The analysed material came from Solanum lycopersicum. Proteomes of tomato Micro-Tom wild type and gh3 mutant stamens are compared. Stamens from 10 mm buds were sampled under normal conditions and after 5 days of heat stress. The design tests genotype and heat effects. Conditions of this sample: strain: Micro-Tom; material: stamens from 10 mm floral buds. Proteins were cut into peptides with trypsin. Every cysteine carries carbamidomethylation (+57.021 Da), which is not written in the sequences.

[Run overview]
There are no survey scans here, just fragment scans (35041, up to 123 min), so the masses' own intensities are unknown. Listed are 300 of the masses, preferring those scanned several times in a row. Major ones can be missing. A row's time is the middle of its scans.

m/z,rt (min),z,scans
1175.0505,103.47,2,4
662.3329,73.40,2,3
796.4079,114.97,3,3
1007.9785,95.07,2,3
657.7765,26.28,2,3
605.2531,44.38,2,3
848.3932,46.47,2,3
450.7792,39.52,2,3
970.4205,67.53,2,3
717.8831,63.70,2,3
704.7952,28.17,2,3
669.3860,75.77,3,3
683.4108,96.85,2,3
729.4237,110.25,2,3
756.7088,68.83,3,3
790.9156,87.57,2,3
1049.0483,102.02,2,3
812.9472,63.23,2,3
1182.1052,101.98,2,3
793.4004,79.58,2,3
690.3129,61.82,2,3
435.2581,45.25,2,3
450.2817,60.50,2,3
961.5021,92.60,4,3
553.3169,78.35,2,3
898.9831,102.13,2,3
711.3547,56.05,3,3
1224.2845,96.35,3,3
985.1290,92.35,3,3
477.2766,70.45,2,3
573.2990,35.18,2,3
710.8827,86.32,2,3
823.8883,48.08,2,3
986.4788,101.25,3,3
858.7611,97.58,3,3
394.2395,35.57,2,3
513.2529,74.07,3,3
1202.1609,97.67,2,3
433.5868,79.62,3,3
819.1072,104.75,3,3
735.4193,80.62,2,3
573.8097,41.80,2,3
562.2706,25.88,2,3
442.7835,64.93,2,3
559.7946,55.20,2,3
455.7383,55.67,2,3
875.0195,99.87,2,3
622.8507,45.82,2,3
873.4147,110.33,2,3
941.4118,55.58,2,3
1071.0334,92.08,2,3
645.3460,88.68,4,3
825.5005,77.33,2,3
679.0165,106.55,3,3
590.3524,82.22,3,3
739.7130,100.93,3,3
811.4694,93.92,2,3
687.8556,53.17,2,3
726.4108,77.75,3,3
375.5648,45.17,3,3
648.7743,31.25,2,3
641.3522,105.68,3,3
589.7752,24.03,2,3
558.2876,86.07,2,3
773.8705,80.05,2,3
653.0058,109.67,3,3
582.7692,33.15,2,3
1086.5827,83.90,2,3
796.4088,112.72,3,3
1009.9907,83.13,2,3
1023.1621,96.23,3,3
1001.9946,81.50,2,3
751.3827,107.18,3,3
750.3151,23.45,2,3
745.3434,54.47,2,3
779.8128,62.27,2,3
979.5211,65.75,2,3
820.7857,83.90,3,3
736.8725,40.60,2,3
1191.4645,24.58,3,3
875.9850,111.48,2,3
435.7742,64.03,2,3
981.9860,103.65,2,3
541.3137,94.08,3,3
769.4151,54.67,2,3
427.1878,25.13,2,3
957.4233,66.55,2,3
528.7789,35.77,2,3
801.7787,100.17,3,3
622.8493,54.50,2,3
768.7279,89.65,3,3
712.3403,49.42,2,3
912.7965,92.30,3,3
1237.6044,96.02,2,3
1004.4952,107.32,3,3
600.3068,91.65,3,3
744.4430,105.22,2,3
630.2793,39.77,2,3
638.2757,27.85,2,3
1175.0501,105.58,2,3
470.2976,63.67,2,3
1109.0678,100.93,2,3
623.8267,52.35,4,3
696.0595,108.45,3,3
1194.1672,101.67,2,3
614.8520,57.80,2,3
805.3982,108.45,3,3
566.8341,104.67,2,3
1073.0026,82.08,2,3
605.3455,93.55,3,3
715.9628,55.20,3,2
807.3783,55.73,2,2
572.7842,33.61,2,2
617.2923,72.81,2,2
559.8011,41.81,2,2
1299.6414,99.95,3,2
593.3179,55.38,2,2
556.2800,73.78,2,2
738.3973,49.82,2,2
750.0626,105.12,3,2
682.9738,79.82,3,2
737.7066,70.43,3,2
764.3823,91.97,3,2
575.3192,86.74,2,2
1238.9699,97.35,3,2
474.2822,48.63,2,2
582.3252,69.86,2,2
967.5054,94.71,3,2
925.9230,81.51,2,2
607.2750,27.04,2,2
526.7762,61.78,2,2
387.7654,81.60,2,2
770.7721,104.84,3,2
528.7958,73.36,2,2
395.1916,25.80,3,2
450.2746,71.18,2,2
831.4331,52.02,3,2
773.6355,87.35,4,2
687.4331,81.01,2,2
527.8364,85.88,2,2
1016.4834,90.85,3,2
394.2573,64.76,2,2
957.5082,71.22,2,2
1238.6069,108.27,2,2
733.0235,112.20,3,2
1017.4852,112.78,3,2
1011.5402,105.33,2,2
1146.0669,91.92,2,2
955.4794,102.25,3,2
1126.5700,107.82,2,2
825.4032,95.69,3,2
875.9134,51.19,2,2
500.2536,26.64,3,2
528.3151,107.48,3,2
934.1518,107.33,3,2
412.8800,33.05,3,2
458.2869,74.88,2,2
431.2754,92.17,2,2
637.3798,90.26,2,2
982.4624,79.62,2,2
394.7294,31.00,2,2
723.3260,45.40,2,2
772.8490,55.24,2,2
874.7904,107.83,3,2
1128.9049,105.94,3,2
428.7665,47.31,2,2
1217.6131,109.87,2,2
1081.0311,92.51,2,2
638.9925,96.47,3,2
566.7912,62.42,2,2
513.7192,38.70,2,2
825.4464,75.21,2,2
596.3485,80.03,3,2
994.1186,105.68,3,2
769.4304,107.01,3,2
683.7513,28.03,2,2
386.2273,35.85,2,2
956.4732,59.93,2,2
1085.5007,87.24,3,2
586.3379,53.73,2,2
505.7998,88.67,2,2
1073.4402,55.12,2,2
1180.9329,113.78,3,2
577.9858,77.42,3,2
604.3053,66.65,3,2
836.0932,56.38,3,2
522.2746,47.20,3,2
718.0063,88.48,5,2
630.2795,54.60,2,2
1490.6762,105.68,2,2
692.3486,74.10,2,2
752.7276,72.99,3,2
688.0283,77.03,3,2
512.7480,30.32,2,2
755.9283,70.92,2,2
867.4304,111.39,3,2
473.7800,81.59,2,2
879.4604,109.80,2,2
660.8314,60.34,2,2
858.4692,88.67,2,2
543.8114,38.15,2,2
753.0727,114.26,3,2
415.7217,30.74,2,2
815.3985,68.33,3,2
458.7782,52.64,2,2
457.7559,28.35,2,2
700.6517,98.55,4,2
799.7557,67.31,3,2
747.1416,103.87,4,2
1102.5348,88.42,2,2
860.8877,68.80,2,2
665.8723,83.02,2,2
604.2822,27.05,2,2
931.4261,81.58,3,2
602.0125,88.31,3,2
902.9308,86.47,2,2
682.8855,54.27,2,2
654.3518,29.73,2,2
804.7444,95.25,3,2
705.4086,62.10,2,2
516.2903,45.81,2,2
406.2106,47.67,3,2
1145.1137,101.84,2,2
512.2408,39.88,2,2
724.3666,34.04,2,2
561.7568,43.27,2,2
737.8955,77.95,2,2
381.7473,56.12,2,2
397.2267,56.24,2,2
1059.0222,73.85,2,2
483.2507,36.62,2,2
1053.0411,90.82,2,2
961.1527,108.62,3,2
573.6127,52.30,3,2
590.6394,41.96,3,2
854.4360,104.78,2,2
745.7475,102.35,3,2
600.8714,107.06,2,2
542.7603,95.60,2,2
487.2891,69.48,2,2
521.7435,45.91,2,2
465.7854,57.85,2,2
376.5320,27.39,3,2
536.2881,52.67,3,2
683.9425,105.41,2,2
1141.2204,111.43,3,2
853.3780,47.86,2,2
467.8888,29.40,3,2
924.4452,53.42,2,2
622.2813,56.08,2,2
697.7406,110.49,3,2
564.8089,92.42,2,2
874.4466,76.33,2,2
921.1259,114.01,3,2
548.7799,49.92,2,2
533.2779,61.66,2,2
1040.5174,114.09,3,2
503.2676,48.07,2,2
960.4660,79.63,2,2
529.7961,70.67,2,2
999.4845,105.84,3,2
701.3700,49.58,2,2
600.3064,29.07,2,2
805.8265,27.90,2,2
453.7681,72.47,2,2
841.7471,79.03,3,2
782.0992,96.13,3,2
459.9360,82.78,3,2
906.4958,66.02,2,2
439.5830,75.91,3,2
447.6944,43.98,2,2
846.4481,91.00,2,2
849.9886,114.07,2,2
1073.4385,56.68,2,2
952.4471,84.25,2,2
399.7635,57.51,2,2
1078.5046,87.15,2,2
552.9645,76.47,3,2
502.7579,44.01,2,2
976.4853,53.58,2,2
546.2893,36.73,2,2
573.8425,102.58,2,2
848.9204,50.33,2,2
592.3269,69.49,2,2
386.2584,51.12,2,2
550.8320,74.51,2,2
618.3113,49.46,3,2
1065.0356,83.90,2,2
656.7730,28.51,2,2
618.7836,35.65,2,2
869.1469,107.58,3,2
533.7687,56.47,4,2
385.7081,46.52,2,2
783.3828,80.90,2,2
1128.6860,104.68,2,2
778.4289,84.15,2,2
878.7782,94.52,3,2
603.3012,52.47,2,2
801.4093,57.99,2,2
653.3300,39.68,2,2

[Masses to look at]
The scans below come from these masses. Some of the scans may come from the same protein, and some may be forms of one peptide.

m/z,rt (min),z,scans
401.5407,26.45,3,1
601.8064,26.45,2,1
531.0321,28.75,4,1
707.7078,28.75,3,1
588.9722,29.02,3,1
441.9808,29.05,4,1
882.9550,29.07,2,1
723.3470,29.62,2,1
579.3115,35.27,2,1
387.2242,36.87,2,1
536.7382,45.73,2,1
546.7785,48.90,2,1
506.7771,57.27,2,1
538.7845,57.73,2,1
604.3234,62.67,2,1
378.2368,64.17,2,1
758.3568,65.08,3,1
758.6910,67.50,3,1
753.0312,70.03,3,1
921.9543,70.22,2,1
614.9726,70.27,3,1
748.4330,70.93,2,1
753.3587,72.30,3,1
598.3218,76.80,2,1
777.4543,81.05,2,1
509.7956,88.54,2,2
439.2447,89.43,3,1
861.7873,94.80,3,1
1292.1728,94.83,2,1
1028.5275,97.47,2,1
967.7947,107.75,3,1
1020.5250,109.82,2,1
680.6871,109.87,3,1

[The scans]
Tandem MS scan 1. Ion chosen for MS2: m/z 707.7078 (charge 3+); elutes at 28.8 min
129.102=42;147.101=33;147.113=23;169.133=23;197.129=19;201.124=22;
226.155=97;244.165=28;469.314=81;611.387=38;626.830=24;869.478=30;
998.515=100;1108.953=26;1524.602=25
Fragment matches: y1 +K at 147.113, y2 +P at 244.165, y4 +PK at 469.314, y6 +AA at 611.387, y8 +EE at 869.478, y9 +E at 998.515, b11 2+ at 626.830, y1-H2O at 129.102, y2-H2O at 226.155, a2 at 201.124, internal-PV-CO at 169.133, internal-PV at 197.129
Potential peptides:
  EVKKEEPSPVEEEAAPKPK (prob. 90%)

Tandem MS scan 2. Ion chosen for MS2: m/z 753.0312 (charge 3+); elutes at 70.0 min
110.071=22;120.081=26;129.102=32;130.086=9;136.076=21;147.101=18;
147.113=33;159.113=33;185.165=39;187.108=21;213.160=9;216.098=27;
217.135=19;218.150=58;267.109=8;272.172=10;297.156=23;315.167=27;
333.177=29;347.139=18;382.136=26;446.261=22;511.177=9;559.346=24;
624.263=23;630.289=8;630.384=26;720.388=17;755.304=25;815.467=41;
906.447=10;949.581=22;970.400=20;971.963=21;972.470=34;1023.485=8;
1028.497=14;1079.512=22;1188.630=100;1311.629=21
Fragment matches: y1 +K at 147.113, y2 +A at 218.150, y3 +D at 333.177, y4 +L at 446.261, y5 +L at 559.346, y6 +A at 630.384, y8 +GQ at 815.467, y11 +PFE at 1188.630, y16 2+ at 906.447, y17 2+ +M at 971.963, y19 2+ +SQ at 1079.512, b2 +VS at 187.108, b3 +Q at 315.167, y1-H2O at 129.102, y1-NH3 at 130.086, b3-H2O at 297.156, a2 at 159.113, internal-SQ at 216.098, internal-HE at 267.109, internal-SQM at 347.139, internal-EDH at 382.136, internal-EDHE at 511.177, internal-PFEGQA at 630.289, Imm-H at 110.071, Imm-F at 120.081, y17 2+ isotope at 972.470
Potential peptides:
  VSQMIEDHEPFEGQALLDAK (prob. 99%)

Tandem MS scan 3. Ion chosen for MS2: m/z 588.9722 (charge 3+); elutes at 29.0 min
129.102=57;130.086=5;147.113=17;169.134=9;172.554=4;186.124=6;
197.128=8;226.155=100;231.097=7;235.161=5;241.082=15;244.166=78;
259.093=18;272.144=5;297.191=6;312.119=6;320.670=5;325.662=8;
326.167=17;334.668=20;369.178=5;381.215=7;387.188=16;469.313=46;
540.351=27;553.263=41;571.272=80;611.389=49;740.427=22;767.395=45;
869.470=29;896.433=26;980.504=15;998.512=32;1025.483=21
Relative to scan 1, this peptide measures about 356.21 Da lighter. The peaks in common include that scan's y1, y2, y4, y6, y8 and y9.
Fragment matches: y1 +K at 147.113, y2 +P at 244.166, y4 +PK at 469.313, y4 2+ at 235.161, y5 +A at 540.351, y6 +A at 611.389, y7 +E at 740.427, y8 +E at 869.470, y9 +E at 998.512, b3 +KEE at 387.188, b5 +PS at 571.272, b6 2+ +P at 334.668, b7 +V at 767.395, b8 +E at 896.433, b9 +E at 1025.483, y1-H2O at 129.102, y1-NH3 at 130.086, y2-H2O at 226.155, y9-H2O at 980.504, b3-H2O at 369.178, b5-H2O at 553.263, b6-H2O 2+ at 325.662, internal-PV-CO at 169.134, internal-PV at 197.128, internal-EE-CO at 231.097, internal-EE-H2O at 241.082, internal-EE at 259.093, internal-APK at 297.191, internal-PSPV at 381.215
Potential peptides:
  KEEPSPVEEEAAPKPK (prob. 99%)

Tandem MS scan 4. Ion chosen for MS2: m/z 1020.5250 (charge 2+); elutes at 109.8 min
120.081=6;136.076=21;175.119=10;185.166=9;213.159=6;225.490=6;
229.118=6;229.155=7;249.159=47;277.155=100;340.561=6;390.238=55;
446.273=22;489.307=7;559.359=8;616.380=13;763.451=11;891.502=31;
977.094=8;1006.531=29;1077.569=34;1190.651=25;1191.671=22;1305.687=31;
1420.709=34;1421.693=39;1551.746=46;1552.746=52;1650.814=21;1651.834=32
Fragment matches: y1 +R at 175.119, y4 +GTL at 446.273, y5 +I at 559.359, y6 +G at 616.380, y7 +F at 763.451, y8 +Q at 891.502, y9 +D at 1006.531, y10 +A at 1077.569, y11 +L at 1190.651, y12 +D at 1305.687, y13 +D at 1420.709, y14 +M at 1551.746, y15 +V at 1650.814, b2 +LY at 277.155, b3 +L at 390.238, b4 +V at 489.307, a2 at 249.159, internal-LV-CO at 185.166, internal-LV at 213.159, internal-DL at 229.118, Imm-F at 120.081, Imm-Y at 136.076, y14 isotope at 1552.746
Potential peptides:
  LYLVMDDLADQFGIGTLR (prob. 99%)

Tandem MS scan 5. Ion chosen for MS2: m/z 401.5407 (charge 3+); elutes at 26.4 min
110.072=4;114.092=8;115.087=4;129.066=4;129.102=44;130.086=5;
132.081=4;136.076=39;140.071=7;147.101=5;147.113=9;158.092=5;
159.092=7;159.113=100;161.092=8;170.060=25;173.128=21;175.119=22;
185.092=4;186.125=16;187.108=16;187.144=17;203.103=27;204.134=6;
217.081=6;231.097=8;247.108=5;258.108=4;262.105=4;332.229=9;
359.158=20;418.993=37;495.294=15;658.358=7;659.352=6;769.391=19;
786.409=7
Fragment matches: y1 +K at 147.113, y3 +GK at 332.229, y4 +Y at 495.294, y5 +Y at 658.358, y6 +Q at 786.409, b2 +SV at 187.108, y1-H2O at 129.102, y1-NH3 at 130.086, y6-NH3 at 769.391, a2 at 159.113, internal-GK at 186.125, internal-TE-CO at 203.103, internal-TE at 231.097, internal-EQ at 258.108, internal-TEQ at 359.158, Imm-Y at 136.076
Potential peptides:
  SVTEQYYGKK (prob. 99%)

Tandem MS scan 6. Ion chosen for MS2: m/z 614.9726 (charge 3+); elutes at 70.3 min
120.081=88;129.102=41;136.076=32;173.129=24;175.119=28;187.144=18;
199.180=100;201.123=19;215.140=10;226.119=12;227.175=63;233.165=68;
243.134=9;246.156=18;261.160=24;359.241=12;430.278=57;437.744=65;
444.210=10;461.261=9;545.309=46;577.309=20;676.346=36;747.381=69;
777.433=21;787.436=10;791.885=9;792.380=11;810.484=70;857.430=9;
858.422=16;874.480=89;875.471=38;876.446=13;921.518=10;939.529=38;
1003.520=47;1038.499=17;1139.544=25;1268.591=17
Fragment matches: y1 +R at 175.119, y2 +A at 246.156, y3 +L at 359.241, y4 +A at 430.278, y5 +D at 545.309, y6 +M at 676.346, y7 +A at 747.381, y9 +YQ at 1038.499, y10 +T at 1139.544, y11 +E at 1268.591, y14 2+ +ADK at 791.885, b2 +LF at 261.160, y8-H2O at 857.430, y8-NH3 at 858.422, a2 at 233.165, internal-ADKE at 444.210, Imm-F at 120.081, Imm-Y at 136.076, y14 2+ isotope at 792.380
Potential peptides:
  LFADKETYQAMDALAR (prob. 99%)

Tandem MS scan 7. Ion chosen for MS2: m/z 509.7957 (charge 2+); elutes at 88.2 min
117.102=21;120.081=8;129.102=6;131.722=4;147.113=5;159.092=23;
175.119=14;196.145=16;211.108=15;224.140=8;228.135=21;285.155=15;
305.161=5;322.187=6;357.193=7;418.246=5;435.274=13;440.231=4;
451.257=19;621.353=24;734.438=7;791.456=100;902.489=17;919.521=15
Fragment matches: y1 +R at 175.119, y2 +F at 322.187, y3 +L at 435.274, y4 +W at 621.353, y5 +L at 734.438, y6 +G at 791.456, y7 +Q at 919.521, b2 +VQ at 228.135, b3 +G at 285.155, y2-NH3 at 305.161, y3-NH3 at 418.246, y7-NH3 at 902.489, b2-NH3 at 211.108, internal-GLW at 357.193, Imm-F at 120.081, Imm-W at 159.092
Potential peptides:
  VQGLWLFR (prob. 99%)

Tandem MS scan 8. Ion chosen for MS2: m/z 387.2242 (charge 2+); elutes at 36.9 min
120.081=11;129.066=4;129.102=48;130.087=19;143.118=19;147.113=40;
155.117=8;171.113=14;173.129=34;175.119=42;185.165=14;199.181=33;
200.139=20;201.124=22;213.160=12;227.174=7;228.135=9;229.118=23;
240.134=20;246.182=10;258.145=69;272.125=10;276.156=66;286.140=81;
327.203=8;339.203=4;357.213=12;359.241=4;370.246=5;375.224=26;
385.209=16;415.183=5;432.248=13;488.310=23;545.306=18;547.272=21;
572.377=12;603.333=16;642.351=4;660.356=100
Fragment matches: y1 +K at 147.113, y2 +E at 276.156, y3 +V at 375.224, y4 +L at 488.310, y5 +D at 603.333, y6 +G at 660.356, b2 +LG at 171.113, b3 +D at 286.140, y1-H2O at 129.102, y1-NH3 at 130.087, y3-H2O at 357.213, y6-H2O at 642.351, a2 at 143.118, a3 at 258.145, internal-LV-CO at 185.165, internal-DL-CO at 201.124, internal-LV at 213.160, internal-DL at 229.118, internal-GDLV at 385.209
Potential peptides:
  LGDLVEK (prob. 99%)

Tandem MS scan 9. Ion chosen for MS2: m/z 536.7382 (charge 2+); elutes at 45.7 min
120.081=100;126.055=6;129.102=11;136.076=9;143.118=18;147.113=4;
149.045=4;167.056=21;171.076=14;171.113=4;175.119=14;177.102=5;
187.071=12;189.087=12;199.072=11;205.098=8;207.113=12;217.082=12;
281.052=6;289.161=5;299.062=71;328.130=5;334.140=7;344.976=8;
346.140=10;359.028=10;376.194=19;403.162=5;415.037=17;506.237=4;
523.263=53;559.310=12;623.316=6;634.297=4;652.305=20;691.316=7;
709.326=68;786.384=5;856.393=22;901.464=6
Fragment matches: y1 +R at 175.119, y2 +N at 289.161, y3 +S at 376.194, y4 +F at 523.263, y5 +E at 652.305, y6 +G at 709.326, y7 +F at 856.393, b2 +ES at 217.082, y4-NH3 at 506.237, y5-H2O at 634.297, y6-H2O at 691.316, b2-H2O at 199.072, b3-H2O at 346.140, b4-H2O at 403.162, a2 at 189.087, internal-FG-CO at 177.102, internal-GE at 187.071, internal-FG at 205.098, internal-FGE at 334.140, Imm-F at 120.081
Potential peptides:
  ESFGEFSNR (prob. 99%)

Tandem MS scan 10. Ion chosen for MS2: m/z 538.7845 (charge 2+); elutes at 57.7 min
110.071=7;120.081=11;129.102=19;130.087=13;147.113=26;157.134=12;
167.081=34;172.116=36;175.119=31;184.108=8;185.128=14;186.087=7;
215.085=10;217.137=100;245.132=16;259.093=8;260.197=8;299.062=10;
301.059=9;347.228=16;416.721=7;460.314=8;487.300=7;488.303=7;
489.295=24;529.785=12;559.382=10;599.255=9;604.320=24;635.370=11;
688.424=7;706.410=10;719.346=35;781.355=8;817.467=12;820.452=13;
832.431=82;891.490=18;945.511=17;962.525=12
Fragment matches: y1 +R at 175.119, y3 +WK at 489.295, y4 +D at 604.320, y5 +D at 719.346, y6 +L at 832.431, y6 2+ at 416.721, y7 +I at 945.511, b2 +MI at 245.132, a2 at 217.137
Potential peptides:
  MILDDWKR (prob. 90%)

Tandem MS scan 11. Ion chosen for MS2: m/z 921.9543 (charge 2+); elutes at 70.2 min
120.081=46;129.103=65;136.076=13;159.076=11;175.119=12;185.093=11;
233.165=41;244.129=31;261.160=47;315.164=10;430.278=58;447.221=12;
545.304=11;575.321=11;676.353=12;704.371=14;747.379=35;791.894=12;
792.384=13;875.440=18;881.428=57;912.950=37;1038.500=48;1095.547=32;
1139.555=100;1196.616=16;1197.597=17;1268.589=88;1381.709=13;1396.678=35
The same neutral mass as scan 6, at another charge and at about the same time. The peaks in common include that scan's y4, y5, y6, y7, y9, y10, y11 and y14 2+.
Fragment matches: y1 +R at 175.119, y4 +ALA at 430.278, y5 +D at 545.304, y6 +M at 676.353, y7 +A at 747.379, y8 +Q at 875.440, y9 +Y at 1038.500, y10 +T at 1139.555, y11 +E at 1268.589, y12 +K at 1396.678, y14 2+ +AD at 791.894, b2 +LF at 261.160, b4 +AD at 447.221, b5 +K at 575.321, b6 +E at 704.371, a2 at 233.165, p-H2O 2+ at 912.950, internal-DK at 244.129, internal-ADK at 315.164, Imm-F at 120.081, Imm-Y at 136.076
Potential peptides:
  LFADKETYQAMDALAR (prob. 99%)

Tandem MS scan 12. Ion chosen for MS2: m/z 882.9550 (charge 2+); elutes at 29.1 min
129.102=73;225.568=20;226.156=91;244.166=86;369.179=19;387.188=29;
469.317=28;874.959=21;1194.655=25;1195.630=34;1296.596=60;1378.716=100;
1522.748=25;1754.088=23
The same neutral mass as scan 3, at another charge and at about the same time. Recurring here: that scan's b3, y2 and y4.
Fragment matches: y2 +PK at 244.166, y4 +PK at 469.317, y11 at 1194.655, y13 +PS at 1378.716, b3 +KEE at 387.188, b12 at 1296.596, y1-H2O at 129.102, y2-H2O at 226.156, b3-H2O at 369.179
Potential peptides:
  KEEPSPVEEEAAPKPK (prob. 90%)

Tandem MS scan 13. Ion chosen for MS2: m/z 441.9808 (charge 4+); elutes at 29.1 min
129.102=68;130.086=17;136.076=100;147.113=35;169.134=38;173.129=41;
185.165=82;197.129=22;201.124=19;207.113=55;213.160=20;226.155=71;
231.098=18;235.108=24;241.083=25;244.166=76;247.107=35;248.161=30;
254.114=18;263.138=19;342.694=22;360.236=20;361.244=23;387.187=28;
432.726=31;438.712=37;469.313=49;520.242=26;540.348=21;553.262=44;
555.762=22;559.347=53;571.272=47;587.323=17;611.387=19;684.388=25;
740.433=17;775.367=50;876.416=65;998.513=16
Same neutral mass as scan 3, in a different charge state and at about the same time. Shared peaks include scan 3's b5, y1, y2, y4, y5, y6, y7 and y9.
Fragment matches: y1 +K at 147.113, y2 +P at 244.166, y4 +PK at 469.313, y5 +A at 540.348, y6 +A at 611.387, y7 +E at 740.433, y9 +EE at 998.513, b3 +KEE at 387.187, b5 +PS at 571.272, y1-H2O at 129.102, y1-NH3 at 130.086, y2-H2O at 226.155, b5-H2O at 553.262
Potential peptides:
  KEEPSPVEEEAAPKPK (prob. 99%)

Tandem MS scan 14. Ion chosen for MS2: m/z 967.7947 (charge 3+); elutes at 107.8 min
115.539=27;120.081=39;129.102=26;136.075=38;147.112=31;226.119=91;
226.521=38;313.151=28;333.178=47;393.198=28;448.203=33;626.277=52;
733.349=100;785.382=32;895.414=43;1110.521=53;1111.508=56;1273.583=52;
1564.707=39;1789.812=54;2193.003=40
Fragment matches: y1 +K at 147.112, y3 +GE at 333.178, y4 +D at 448.203, y6 +WV at 733.349, y9 +YDV at 1110.521, y10 +Y at 1273.583, y13 +SGF at 1564.707, y15 +PQ at 1789.812, y15 2+ at 895.414, b8 at 785.382, y1-H2O at 129.102, b6-NH3 at 626.277, internal-PQ at 226.119, internal-PQS at 313.151, Imm-F at 120.081, Imm-Y at 136.075
Potential peptides:
  QTADNIAALLTPQSGFYYDVWVDGEK (prob. 90%)

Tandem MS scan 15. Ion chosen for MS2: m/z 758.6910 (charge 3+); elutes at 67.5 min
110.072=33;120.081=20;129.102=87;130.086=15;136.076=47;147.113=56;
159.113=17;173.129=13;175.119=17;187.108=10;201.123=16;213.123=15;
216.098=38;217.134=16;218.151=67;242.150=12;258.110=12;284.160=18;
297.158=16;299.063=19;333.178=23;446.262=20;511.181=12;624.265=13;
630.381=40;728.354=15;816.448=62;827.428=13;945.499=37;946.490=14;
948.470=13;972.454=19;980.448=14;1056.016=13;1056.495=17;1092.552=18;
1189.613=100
Fragment matches: y1 +K at 147.113, y2 +A at 218.151, y3 +D at 333.178, y4 +L at 446.262, y6 +AL at 630.381, y8 +GE at 816.448, y9 +E at 945.499, y10 +F at 1092.552, y11 +P at 1189.613, y13 2+ +HE at 728.354, y17 2+ at 980.448, b2 +VS at 187.108, y1-H2O at 129.102, y1-NH3 at 130.086, y2-NH3 at 201.123, b3-H2O at 297.158, a2 at 159.113, internal-SQ at 216.098, internal-GEA at 258.110, internal-EDHE at 511.181, Imm-H at 110.072, Imm-F at 120.081
Potential peptides:
  VSQM[+15.9949]IEDHEPFEGEALLDAK (prob. 99%)

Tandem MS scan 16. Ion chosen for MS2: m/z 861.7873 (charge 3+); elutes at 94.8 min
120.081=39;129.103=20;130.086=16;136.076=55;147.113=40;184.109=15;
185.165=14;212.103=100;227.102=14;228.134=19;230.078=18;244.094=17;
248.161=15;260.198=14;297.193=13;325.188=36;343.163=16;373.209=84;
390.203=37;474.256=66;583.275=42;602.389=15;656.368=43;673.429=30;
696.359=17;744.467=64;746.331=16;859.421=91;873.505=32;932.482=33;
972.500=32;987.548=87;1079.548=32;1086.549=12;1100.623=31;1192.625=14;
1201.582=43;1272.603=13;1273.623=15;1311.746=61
Fragment matches: y1 +K at 147.113, y2 +I at 260.198, y5 +TQL at 602.389, y6 +A at 673.429, y7 +A at 744.467, y8 +E at 873.505, y9 +N at 987.548, y10 +I at 1100.623, y12 +PN at 1311.746, y12 2+ at 656.368, b6 at 746.331, b7 +I at 859.421, b8 +L at 972.500, b9 +N at 1086.549, b10 +D at 1201.582, b11 +A at 1272.603, y1-H2O at 129.103, y1-NH3 at 130.086, internal-PN-CO at 184.109, internal-PN at 212.103, internal-LN at 228.134, internal-ND at 230.078, internal-NE at 244.094, internal-PLN at 325.188, internal-LND at 343.163, internal-PLNEE at 583.275, internal-PLNEEI at 696.359, Imm-Y at 136.076
Potential peptides:
  YPLNEEILNDAPNINEAATQLIK (prob. 90%)

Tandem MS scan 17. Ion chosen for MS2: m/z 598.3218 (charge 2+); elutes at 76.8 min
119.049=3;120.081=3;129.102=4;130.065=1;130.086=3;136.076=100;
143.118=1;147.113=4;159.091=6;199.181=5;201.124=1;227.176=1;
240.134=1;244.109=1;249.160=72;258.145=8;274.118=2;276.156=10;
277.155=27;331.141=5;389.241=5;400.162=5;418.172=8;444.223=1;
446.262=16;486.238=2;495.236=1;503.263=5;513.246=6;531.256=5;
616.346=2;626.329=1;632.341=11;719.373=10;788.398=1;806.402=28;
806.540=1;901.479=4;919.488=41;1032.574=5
Fragment matches: y1 +K at 147.113, y2 +E at 276.156, y3 +I at 389.241, y4 +G at 446.262, y5 +W at 632.341, y6 +S at 719.373, y7 +S at 806.402, y8 +L at 919.488, y9 +L at 1032.574, b2 +YL at 277.155, y1-H2O at 129.102, y1-NH3 at 130.086, y2-H2O at 258.145, y7-H2O at 788.398, y8-H2O at 901.479, a2 at 249.160, internal-LL-CO at 199.181, internal-LS at 201.124, internal-LL at 227.176, internal-WG at 244.109, internal-SW at 274.118, internal-SWG at 331.141, internal-SSWG at 418.172, internal-SWGI at 444.223, internal-WGIE at 486.238, Imm-Y at 136.076, Imm-W at 159.091
Potential peptides:
  YLLSSWGIEK (prob. 99%)

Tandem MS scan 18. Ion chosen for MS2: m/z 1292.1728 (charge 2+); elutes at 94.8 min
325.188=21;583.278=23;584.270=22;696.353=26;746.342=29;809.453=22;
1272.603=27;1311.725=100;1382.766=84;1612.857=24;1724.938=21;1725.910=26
Same neutral mass as scan 16, in a different charge state and at about the same time. Shared peaks include scan 16's b6, b11 and y12.
Fragment matches: y12 at 1311.725, y13 +A at 1382.766, y16 +LND at 1724.938, b6 at 746.342, b11 at 1272.603, internal-PLN at 325.188, internal-PLNEE at 583.278, internal-PLNEEI at 696.353
Potential peptides:
  YPLNEEILNDAPNINEAATQLIK (prob. 60%)
  another sequence or form (prob. 40%)

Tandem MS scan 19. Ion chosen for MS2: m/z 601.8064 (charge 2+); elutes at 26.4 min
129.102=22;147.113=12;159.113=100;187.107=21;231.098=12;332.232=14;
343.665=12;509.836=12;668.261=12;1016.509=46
Same neutral mass as scan 5, in a different charge state and at about the same time. Shared peaks include scan 5's b2, y1 and y3.
Fragment matches: y1 +K at 147.113, y3 +GK at 332.232, y8 at 1016.509, b2 +SV at 187.107, y1-H2O at 129.102, a2 at 159.113, internal-TE at 231.098
Potential peptides:
  SVTEQYYGKK (prob. 90%)

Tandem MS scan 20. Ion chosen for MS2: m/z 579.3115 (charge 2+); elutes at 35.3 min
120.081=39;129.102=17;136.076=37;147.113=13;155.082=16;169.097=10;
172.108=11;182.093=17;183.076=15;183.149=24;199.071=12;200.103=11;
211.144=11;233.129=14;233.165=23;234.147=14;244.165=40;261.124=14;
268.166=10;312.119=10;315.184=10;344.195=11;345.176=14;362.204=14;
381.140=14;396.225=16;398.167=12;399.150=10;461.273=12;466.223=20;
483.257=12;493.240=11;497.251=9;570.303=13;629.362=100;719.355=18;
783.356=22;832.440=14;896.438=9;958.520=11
Fragment matches: y1 +K at 147.113, y2 +S at 234.147, y3 +Q at 362.204, y4 +V at 461.273, y6 +PA at 629.362, y6 2+ at 315.184, y9 +ESI at 958.520, b2 +QA at 200.103, y1-H2O at 129.102, y3-H2O at 344.195, y3-NH3 at 345.176, b2-H2O at 182.093, b2-NH3 at 183.076, b3-NH3 at 312.119, b4-H2O at 398.167, b4-NH3 at 399.150, a2 at 172.108, p-H2O 2+ at 570.303, internal-PA at 169.097, internal-IP-CO at 183.149, internal-IP at 211.144, internal-PAV at 268.166, internal-PAVQ at 396.225, internal-PAVQS at 483.257
Potential peptides:
  QAESIPAVQSK (prob. 99%)

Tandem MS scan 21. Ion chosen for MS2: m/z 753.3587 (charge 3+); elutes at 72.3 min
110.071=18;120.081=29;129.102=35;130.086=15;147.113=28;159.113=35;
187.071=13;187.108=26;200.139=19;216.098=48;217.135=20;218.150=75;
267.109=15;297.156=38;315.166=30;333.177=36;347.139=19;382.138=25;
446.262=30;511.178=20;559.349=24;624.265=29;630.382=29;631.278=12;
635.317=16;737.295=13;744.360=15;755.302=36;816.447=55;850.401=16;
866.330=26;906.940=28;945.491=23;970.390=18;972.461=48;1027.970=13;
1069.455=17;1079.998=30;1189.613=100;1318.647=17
Compared with scan 15, this peptide measures about 16.00 Da lighter. The peaks in common include scan 15's y1, y2, y3, y4, y6, y8, y9 and y11. Moved by the same mass, divided by the ion's charge: that scan's y17 2+ to 972.461.
Fragment matches: y1 +K at 147.113, y2 +A at 218.150, y3 +D at 333.177, y4 +L at 446.262, y5 +L at 559.349, y6 +A at 630.382, y8 +GE at 816.447, y9 +E at 945.491, y11 +PF at 1189.613, y12 +E at 1318.647, y15 2+ +EDH at 850.401, y16 2+ +I at 906.940, y17 2+ +M at 972.461, y19 2+ +SQ at 1079.998, b2 +VS at 187.108, b3 +Q at 315.166, b9 at 1069.455, y1-H2O at 129.102, y1-NH3 at 130.086, y2-H2O at 200.139, y18-NH3 2+ at 1027.970, b3-H2O at 297.156, a2 at 159.113, internal-EG at 187.071, internal-SQ at 216.098, internal-HE at 267.109, internal-SQM at 347.139, internal-EDH at 382.138, internal-EDHE at 511.178, internal-PFEGEA at 631.278, Imm-H at 110.071, Imm-F at 120.081
Potential peptides:
  VSQMIEDHEPFEGEALLDAK (prob. 99%)

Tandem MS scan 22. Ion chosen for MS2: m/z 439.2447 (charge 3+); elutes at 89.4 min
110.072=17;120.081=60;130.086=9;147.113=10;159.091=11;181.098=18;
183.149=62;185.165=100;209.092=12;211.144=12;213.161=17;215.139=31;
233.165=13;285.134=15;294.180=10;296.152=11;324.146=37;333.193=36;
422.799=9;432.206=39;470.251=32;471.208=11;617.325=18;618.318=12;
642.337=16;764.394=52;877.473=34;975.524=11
Fragment matches: y1 +K at 147.113, y2 +W at 333.193, y3 +H at 470.251, y4 +F at 617.325, y5 +F at 764.394, y6 +L at 877.473, b2 +VL at 213.161, y1-NH3 at 130.086, a2 at 185.165, internal-PL-CO at 183.149, internal-PL at 211.144, internal-FH at 285.134, internal-HW-CO at 296.152, internal-HW at 324.146, internal-FFH at 432.206, Imm-H at 110.072, Imm-F at 120.081, Imm-W at 159.091
Potential peptides:
  VLEPLFFHWK (prob. 99%)

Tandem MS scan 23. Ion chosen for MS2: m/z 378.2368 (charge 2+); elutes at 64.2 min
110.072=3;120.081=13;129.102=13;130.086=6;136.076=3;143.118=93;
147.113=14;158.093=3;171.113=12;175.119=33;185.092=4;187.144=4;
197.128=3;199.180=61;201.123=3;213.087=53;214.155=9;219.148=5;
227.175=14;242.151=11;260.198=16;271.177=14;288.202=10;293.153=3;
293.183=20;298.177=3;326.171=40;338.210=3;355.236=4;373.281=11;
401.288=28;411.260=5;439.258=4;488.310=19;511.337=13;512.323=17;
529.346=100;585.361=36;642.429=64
Fragment matches: y1 +K at 147.113, y2 +L at 260.198, y3 +I at 373.281, y4 +D at 488.310, y5 +P at 585.361, y5 2+ at 293.183, b2 +GI at 171.113, y1-H2O at 129.102, y1-NH3 at 130.086, a2 at 143.118, internal-IPD at 326.171, internal-IPDI at 439.258
Potential peptides:
  GIPDILK (prob. 95%)

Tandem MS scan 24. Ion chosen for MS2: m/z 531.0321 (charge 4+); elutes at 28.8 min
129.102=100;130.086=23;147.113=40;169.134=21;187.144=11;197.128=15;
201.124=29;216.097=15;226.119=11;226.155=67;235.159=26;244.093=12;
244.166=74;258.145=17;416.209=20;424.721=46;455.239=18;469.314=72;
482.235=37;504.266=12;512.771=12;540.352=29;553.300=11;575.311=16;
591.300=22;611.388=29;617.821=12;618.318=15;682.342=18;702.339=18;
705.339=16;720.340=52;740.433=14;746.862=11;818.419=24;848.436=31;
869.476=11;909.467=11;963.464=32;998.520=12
The same neutral mass as scan 1, at another charge and at about the same time. Shared peaks include scan 1's y1, y2, y4, y6, y8 and y9.
Fragment matches: y1 +K at 147.113, y2 +P at 244.166, y4 +PK at 469.314, y4 2+ at 235.159, y5 +A at 540.352, y6 +A at 611.388, y7 +E at 740.433, y8 +E at 869.476, y9 +E at 998.520, b9 2+ at 512.771, y1-H2O at 129.102, y1-NH3 at 130.086, y2-H2O at 226.155, b8-H2O at 909.467, b8-H2O 2+ at 455.239, b10-H2O 2+ at 553.300, b11-H2O 2+ at 617.821, b11-NH3 2+ at 618.318, b12-H2O 2+ at 682.342, b13-H2O 2+ at 746.862, a2 at 201.124, internal-PV-CO at 169.134, internal-PV at 197.128, internal-KE at 258.145
Potential peptides:
  EVKKEEPSPVEEEAAPKPK (prob. 99%)

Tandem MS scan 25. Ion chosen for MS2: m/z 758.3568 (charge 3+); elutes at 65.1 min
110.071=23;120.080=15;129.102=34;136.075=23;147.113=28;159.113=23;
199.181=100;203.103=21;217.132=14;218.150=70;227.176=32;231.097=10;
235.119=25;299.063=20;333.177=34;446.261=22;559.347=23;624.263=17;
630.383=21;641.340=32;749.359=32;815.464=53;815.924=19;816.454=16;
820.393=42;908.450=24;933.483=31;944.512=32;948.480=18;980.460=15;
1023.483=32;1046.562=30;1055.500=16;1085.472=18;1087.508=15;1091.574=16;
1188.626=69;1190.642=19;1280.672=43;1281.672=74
Against scan 2, the neutral mass is about 15.98 Da heavier. The peaks in common include that scan's y1, y2, y3, y4, y5, y6, y8 and y11. Moved by the same mass, divided by the ion's charge: that scan's y19 2+ to 1087.508.
Fragment matches: y1 +K at 147.113, y2 +A at 218.150, y3 +D at 333.177, y4 +L at 446.261, y5 +L at 559.347, y6 +A at 630.383, y8 +GQ at 815.464, y9 +E at 944.512, y10 +F at 1091.574, y11 +P at 1188.626, y19 2+ at 1087.508, y1-H2O at 129.102, a2 at 159.113, Imm-H at 110.071, Imm-F at 120.080
Potential peptides:
  VSQM[+15.9949]IEDHEPFEGQALLDAK (prob. 90%)

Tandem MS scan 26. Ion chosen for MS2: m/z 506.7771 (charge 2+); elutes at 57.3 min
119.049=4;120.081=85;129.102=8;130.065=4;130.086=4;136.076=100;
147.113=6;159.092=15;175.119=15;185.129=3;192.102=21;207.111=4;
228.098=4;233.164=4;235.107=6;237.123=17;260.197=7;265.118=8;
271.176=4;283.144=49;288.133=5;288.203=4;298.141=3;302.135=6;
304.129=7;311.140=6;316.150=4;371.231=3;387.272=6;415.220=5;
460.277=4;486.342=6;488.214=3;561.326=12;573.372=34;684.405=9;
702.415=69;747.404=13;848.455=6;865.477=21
Fragment matches: y1 +R at 175.119, y2 +I at 288.203, y3 +V at 387.272, y4 +V at 486.342, y5 +S at 573.372, y6 +E at 702.415, y7 +Y at 865.477, b2 +FY at 311.140, y2-NH3 at 271.176, y6-H2O at 684.405, y7-NH3 at 848.455, a2 at 283.144, internal-ESV-H2O at 298.141, internal-ESV at 316.150, internal-ESVV at 415.220, Imm-F at 120.081, Imm-Y at 136.076
Potential peptides:
  FYESVVIR (prob. 99%)

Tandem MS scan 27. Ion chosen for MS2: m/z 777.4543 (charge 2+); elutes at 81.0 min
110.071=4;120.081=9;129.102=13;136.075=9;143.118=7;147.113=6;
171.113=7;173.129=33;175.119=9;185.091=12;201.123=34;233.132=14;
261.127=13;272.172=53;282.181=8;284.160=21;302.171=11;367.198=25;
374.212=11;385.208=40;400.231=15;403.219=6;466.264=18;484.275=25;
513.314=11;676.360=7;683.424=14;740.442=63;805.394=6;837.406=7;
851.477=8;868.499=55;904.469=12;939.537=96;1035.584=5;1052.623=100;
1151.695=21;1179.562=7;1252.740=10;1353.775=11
Fragment matches: y1 +R at 175.119, y2 +P at 272.172, y3 +Q at 400.231, y4 +L at 513.314, y6 +GL at 683.424, y7 +G at 740.442, y8 +Q at 868.499, y9 +A at 939.537, y10 +L at 1052.623, y11 +V at 1151.695, y12 +T at 1252.740, y13 +T at 1353.775, b2 +SI at 201.123, b3 +T at 302.171, b4 +T at 403.219, y8-NH3 at 851.477, b3-H2O at 284.160, b4-H2O at 385.208, b5-H2O at 484.275, a2 at 173.129, internal-GL-CO at 143.118, internal-GL at 171.113
Potential peptides:
  SITTVLAQGGLLQPR (prob. 99%)

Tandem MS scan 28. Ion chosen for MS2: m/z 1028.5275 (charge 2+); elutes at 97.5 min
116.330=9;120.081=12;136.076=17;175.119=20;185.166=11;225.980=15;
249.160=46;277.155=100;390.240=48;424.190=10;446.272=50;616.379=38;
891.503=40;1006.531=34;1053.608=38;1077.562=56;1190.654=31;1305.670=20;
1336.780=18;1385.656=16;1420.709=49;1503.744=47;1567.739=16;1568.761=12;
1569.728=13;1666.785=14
Against scan 4, this peptide measures about 16.00 Da heavier. Recurring here: scan 4's y4, y6, y8, y9, y10, y11, y12 and y13. Shifted by that mass: that scan's y14 to 1567.739.
Fragment matches: y1 +R at 175.119, y4 +GTL at 446.272, y6 +GI at 616.379, y8 +QF at 891.503, y9 +D at 1006.531, y10 +A at 1077.562, y11 +L at 1190.654, y12 +D at 1305.670, y13 +D at 1420.709, y14 +M[+15.9949] at 1567.739, b2 +LY at 277.155, b3 +L at 390.240, y14-CH4SO at 1503.744, a2 at 249.160, Imm-F at 120.081, Imm-Y at 136.076
Potential peptides:
  LYLVM[+15.9949]DDLADQFGIGTLR (prob. 99%)

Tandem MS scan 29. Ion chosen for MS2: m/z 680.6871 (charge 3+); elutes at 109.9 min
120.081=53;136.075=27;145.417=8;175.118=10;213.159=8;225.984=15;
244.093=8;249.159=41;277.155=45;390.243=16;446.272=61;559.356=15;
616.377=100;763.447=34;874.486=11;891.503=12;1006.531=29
Same neutral mass as scan 4, in a different charge state and at about the same time. The peaks in common include scan 4's b3, y1, y4, y5, y6, y7, y8 and y9.
Fragment matches: y1 +R at 175.118, y4 +GTL at 446.272, y5 +I at 559.356, y6 +G at 616.377, y7 +F at 763.447, y8 +Q at 891.503, y9 +D at 1006.531, b2 +LY at 277.155, b3 +L at 390.243, y8-NH3 at 874.486, a2 at 249.159, internal-LV at 213.159, internal-DQ at 244.093, Imm-F at 120.081, Imm-Y at 136.075
Potential peptides:
  LYLVMDDLADQFGIGTLR (prob. 99%)

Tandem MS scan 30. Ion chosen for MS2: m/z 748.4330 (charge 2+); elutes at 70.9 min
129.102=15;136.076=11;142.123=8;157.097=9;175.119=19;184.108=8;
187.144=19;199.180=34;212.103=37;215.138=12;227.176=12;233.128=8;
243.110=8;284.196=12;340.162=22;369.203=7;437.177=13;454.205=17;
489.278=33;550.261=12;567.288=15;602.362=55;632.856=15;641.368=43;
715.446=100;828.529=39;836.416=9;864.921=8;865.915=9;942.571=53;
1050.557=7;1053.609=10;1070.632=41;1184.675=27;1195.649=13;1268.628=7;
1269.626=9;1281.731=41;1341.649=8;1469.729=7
Fragment matches: y1 +R at 175.119, y4 +SNI at 489.278, y5 +L at 602.362, y6 +I at 715.446, y7 +I at 828.529, y8 +N at 942.571, y9 +Q at 1070.632, y10 +N at 1184.675, y11 +P at 1281.731, y11 2+ at 641.368, b2 +LT at 215.138, y9-NH3 at 1053.609, y11-NH3 2+ at 632.856, a2 at 187.144, a3 at 284.196, internal-PN-CO at 184.108, internal-II-CO at 199.180, internal-PN at 212.103, internal-II at 227.176, internal-NQ at 243.110, internal-PNQ at 340.162, internal-PNQN at 454.205, internal-PNQNI at 567.288
Potential peptides:
  LTPNQNIILSNIR (prob. 99%)

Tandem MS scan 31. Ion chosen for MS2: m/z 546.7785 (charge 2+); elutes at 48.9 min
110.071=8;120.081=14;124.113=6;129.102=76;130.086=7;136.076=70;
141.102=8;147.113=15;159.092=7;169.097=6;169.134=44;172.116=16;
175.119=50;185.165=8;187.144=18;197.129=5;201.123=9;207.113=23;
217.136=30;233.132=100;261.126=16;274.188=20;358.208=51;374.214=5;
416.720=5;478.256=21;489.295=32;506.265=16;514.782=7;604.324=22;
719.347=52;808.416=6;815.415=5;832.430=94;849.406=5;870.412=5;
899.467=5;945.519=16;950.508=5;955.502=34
Relative to scan 10, this peptide measures about 15.99 Da heavier. Shared peaks include that scan's y1, y3, y4, y5, y6, y6 2+ and y7. Shifted by that mass: that scan's b2 to 261.126.
Fragment matches: y1 +R at 175.119, y3 +WK at 489.295, y4 +D at 604.324, y5 +D at 719.347, y6 +L at 832.430, y6 2+ at 416.720, y7 +I at 945.519, b2 +M[+15.9949]I at 261.126, b3 +L at 374.214, y6-NH3 at 815.415, b2-CH4SO at 197.129, a2 at 233.132, p-CH4SO 2+ at 514.782, Imm-W at 159.092
Potential peptides:
  M[+15.9949]ILDDWKR (prob. 99%)

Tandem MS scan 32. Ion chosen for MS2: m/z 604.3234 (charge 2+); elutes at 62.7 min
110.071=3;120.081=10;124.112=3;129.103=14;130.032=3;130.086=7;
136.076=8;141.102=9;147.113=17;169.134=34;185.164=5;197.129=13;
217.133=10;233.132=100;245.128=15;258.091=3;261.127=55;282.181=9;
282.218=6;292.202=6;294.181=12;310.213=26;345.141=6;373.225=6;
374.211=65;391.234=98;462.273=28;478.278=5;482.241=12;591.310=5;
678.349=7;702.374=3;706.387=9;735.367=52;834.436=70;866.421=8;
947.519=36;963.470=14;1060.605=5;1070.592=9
Fragment matches: y1 +K at 147.113, y2 +F at 294.181, y3 +P at 391.234, y4 +A at 462.273, y5 +E at 591.310, y6 +S at 678.349, y7 +G at 735.367, y8 +V at 834.436, y9 +I at 947.519, y10 +L at 1060.605, b2 +M[+15.9949]L at 261.127, b3 +I at 374.211, y1-H2O at 129.103, y1-NH3 at 130.086, y3-H2O at 373.225, b2-CH4SO at 197.129, b3-CH4SO at 310.213, a2 at 233.132, internal-PF-CO at 217.133, internal-PF at 245.128, internal-GSEA at 345.141, Imm-F at 120.081
Potential peptides:
  M[+15.9949]LIVGSEAPFK (prob. 99%)
Probably co-isolated: SSAPCLDGVFR (2+), giving y4 at 478.278, y6 at 706.387, y7 at 866.421, y8 at 963.470

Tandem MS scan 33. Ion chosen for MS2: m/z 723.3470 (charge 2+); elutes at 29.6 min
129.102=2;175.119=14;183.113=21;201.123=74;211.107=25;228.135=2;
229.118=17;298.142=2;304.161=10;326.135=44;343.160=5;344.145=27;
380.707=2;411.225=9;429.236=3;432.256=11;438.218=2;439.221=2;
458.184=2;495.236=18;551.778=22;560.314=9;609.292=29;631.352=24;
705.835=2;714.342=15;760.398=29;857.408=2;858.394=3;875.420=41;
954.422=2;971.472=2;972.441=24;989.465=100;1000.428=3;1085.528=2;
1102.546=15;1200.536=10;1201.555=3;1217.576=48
Fragment matches: y1 +R at 175.119, y2 +E at 304.161, y3 +K at 432.256, y4 +Q at 560.314, y5 +A at 631.352, y6 +E at 760.398, y7 +D at 875.420, y7 2+ at 438.218, y8 +N at 989.465, y8 2+ at 495.236, y9 +I at 1102.546, y9 2+ at 551.778, y10 +D at 1217.576, y10 2+ at 609.292, b2 +EV at 229.118, b3 +D at 344.145, y7-H2O at 857.408, y7-NH3 at 858.394, y8-NH3 at 972.441, y9-NH3 at 1085.528, b2-H2O at 211.107, b3-H2O at 326.135, b4-H2O at 439.221, a2 at 201.123, p-H2O 2+ at 714.342, internal-IN at 228.135, internal-DIN at 343.160
Potential peptides:
  EVDINDEAQKER (prob. 99%)

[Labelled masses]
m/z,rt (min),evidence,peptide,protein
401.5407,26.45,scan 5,SVTEQYYGKK,sir
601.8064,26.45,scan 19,SVTEQYYGKK,sir
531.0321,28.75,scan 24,EVKKEEPSPVEEEAAPKPK,Uncharacterized protein (A0A3Q7GQM4)
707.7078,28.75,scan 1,EVKKEEPSPVEEEAAPKPK,Uncharacterized protein (A0A3Q7GQM4)
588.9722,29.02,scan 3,KEEPSPVEEEAAPKPK,Uncharacterized protein (A0A3Q7GQM4)
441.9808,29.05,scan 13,KEEPSPVEEEAAPKPK,Uncharacterized protein (A0A3Q7GQM4)
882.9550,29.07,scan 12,KEEPSPVEEEAAPKPK,Uncharacterized protein (A0A3Q7GQM4)
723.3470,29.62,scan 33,EVDINDEAQKER,Uncharacterized protein (A0A3Q7GQM4)
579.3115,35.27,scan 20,QAESIPAVQSK,Uncharacterized protein (A0A3Q7GQM4)
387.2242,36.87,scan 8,LGDLVEK,sir
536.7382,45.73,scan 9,ESFGEFSNR,sir
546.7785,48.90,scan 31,M[+15.9949]ILDDWKR,Uncharacterized protein (A0A3Q7GQM4)
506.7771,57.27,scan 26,FYESVVIR,sir
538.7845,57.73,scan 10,MILDDWKR,Uncharacterized protein (A0A3Q7GQM4)
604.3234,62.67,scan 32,M[+15.9949]LIVGSEAPFK,Uncharacterized protein (A0A3Q7GQM4)
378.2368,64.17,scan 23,GIPDILK,sir
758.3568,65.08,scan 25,VSQM[+15.9949]IEDHEPFEGQALLDAK,Uncharacterized protein (A0A3Q7GQM4)
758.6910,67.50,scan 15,VSQM[+15.9949]IEDHEPFEGEALLDAK,Uncharacterized protein (A0A3Q7GQM4) (or a close relative)
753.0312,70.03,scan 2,VSQMIEDHEPFEGQALLDAK,Uncharacterized protein (A0A3Q7GQM4)
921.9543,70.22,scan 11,LFADKETYQAMDALAR,sir
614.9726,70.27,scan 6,LFADKETYQAMDALAR,sir
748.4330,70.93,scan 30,LTPNQNIILSNIR,sir
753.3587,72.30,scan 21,VSQMIEDHEPFEGEALLDAK,Uncharacterized protein (A0A3Q7GQM4) (or a close relative)
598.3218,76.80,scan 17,YLLSSWGIEK,sir
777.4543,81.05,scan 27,SITTVLAQGGLLQPR,sir
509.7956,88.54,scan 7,VQGLWLFR,Uncharacterized protein (A0A3Q7GQM4)
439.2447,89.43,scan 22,VLEPLFFHWK,sir
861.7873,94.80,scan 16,YPLNEEILNDAPNINEAATQLIK,sir
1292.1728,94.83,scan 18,YPLNEEILNDAPNINEAATQLIK (uncertain),"sir, if the peptide is right"
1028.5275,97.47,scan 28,LYLVM[+15.9949]DDLADQFGIGTLR,sir
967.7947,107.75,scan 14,QTADNIAALLTPQSGFYYDVWVDGEK,sir
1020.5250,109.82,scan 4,LYLVMDDLADQFGIGTLR,sir
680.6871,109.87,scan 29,LYLVMDDLADQFGIGTLR,sir

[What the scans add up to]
- Scans 1, 2, 3, 7, 10, 12, 13, 15, 20, 21, 24, 25, 31, 32 and 33: 9 peptides of Uncharacterized protein (LOC101248107, A0A3Q7GQM4). These scans cover residues 208-218, 234-252, 265-272, 339-357 and 379-410 of its 413 residues. 1 of the peptides could also come from a close relative.
- Scans 4, 5, 6, 8, 9, 11, 14, 16, 17, 19, 22, 23, 26, 27, 28, 29 and 30: 13 peptides of assimilatory sulfite reductase (ferredoxin) (sir, H6WYS2). These scans cover residues 86-108, 143-160, 219-244, 377-386, 389-398, 456-468, 474-488, 516-522, 535-542, 597-606, 613-621, 627-633 and 648-663 of its 691 residues. Scan 18 may belong here too.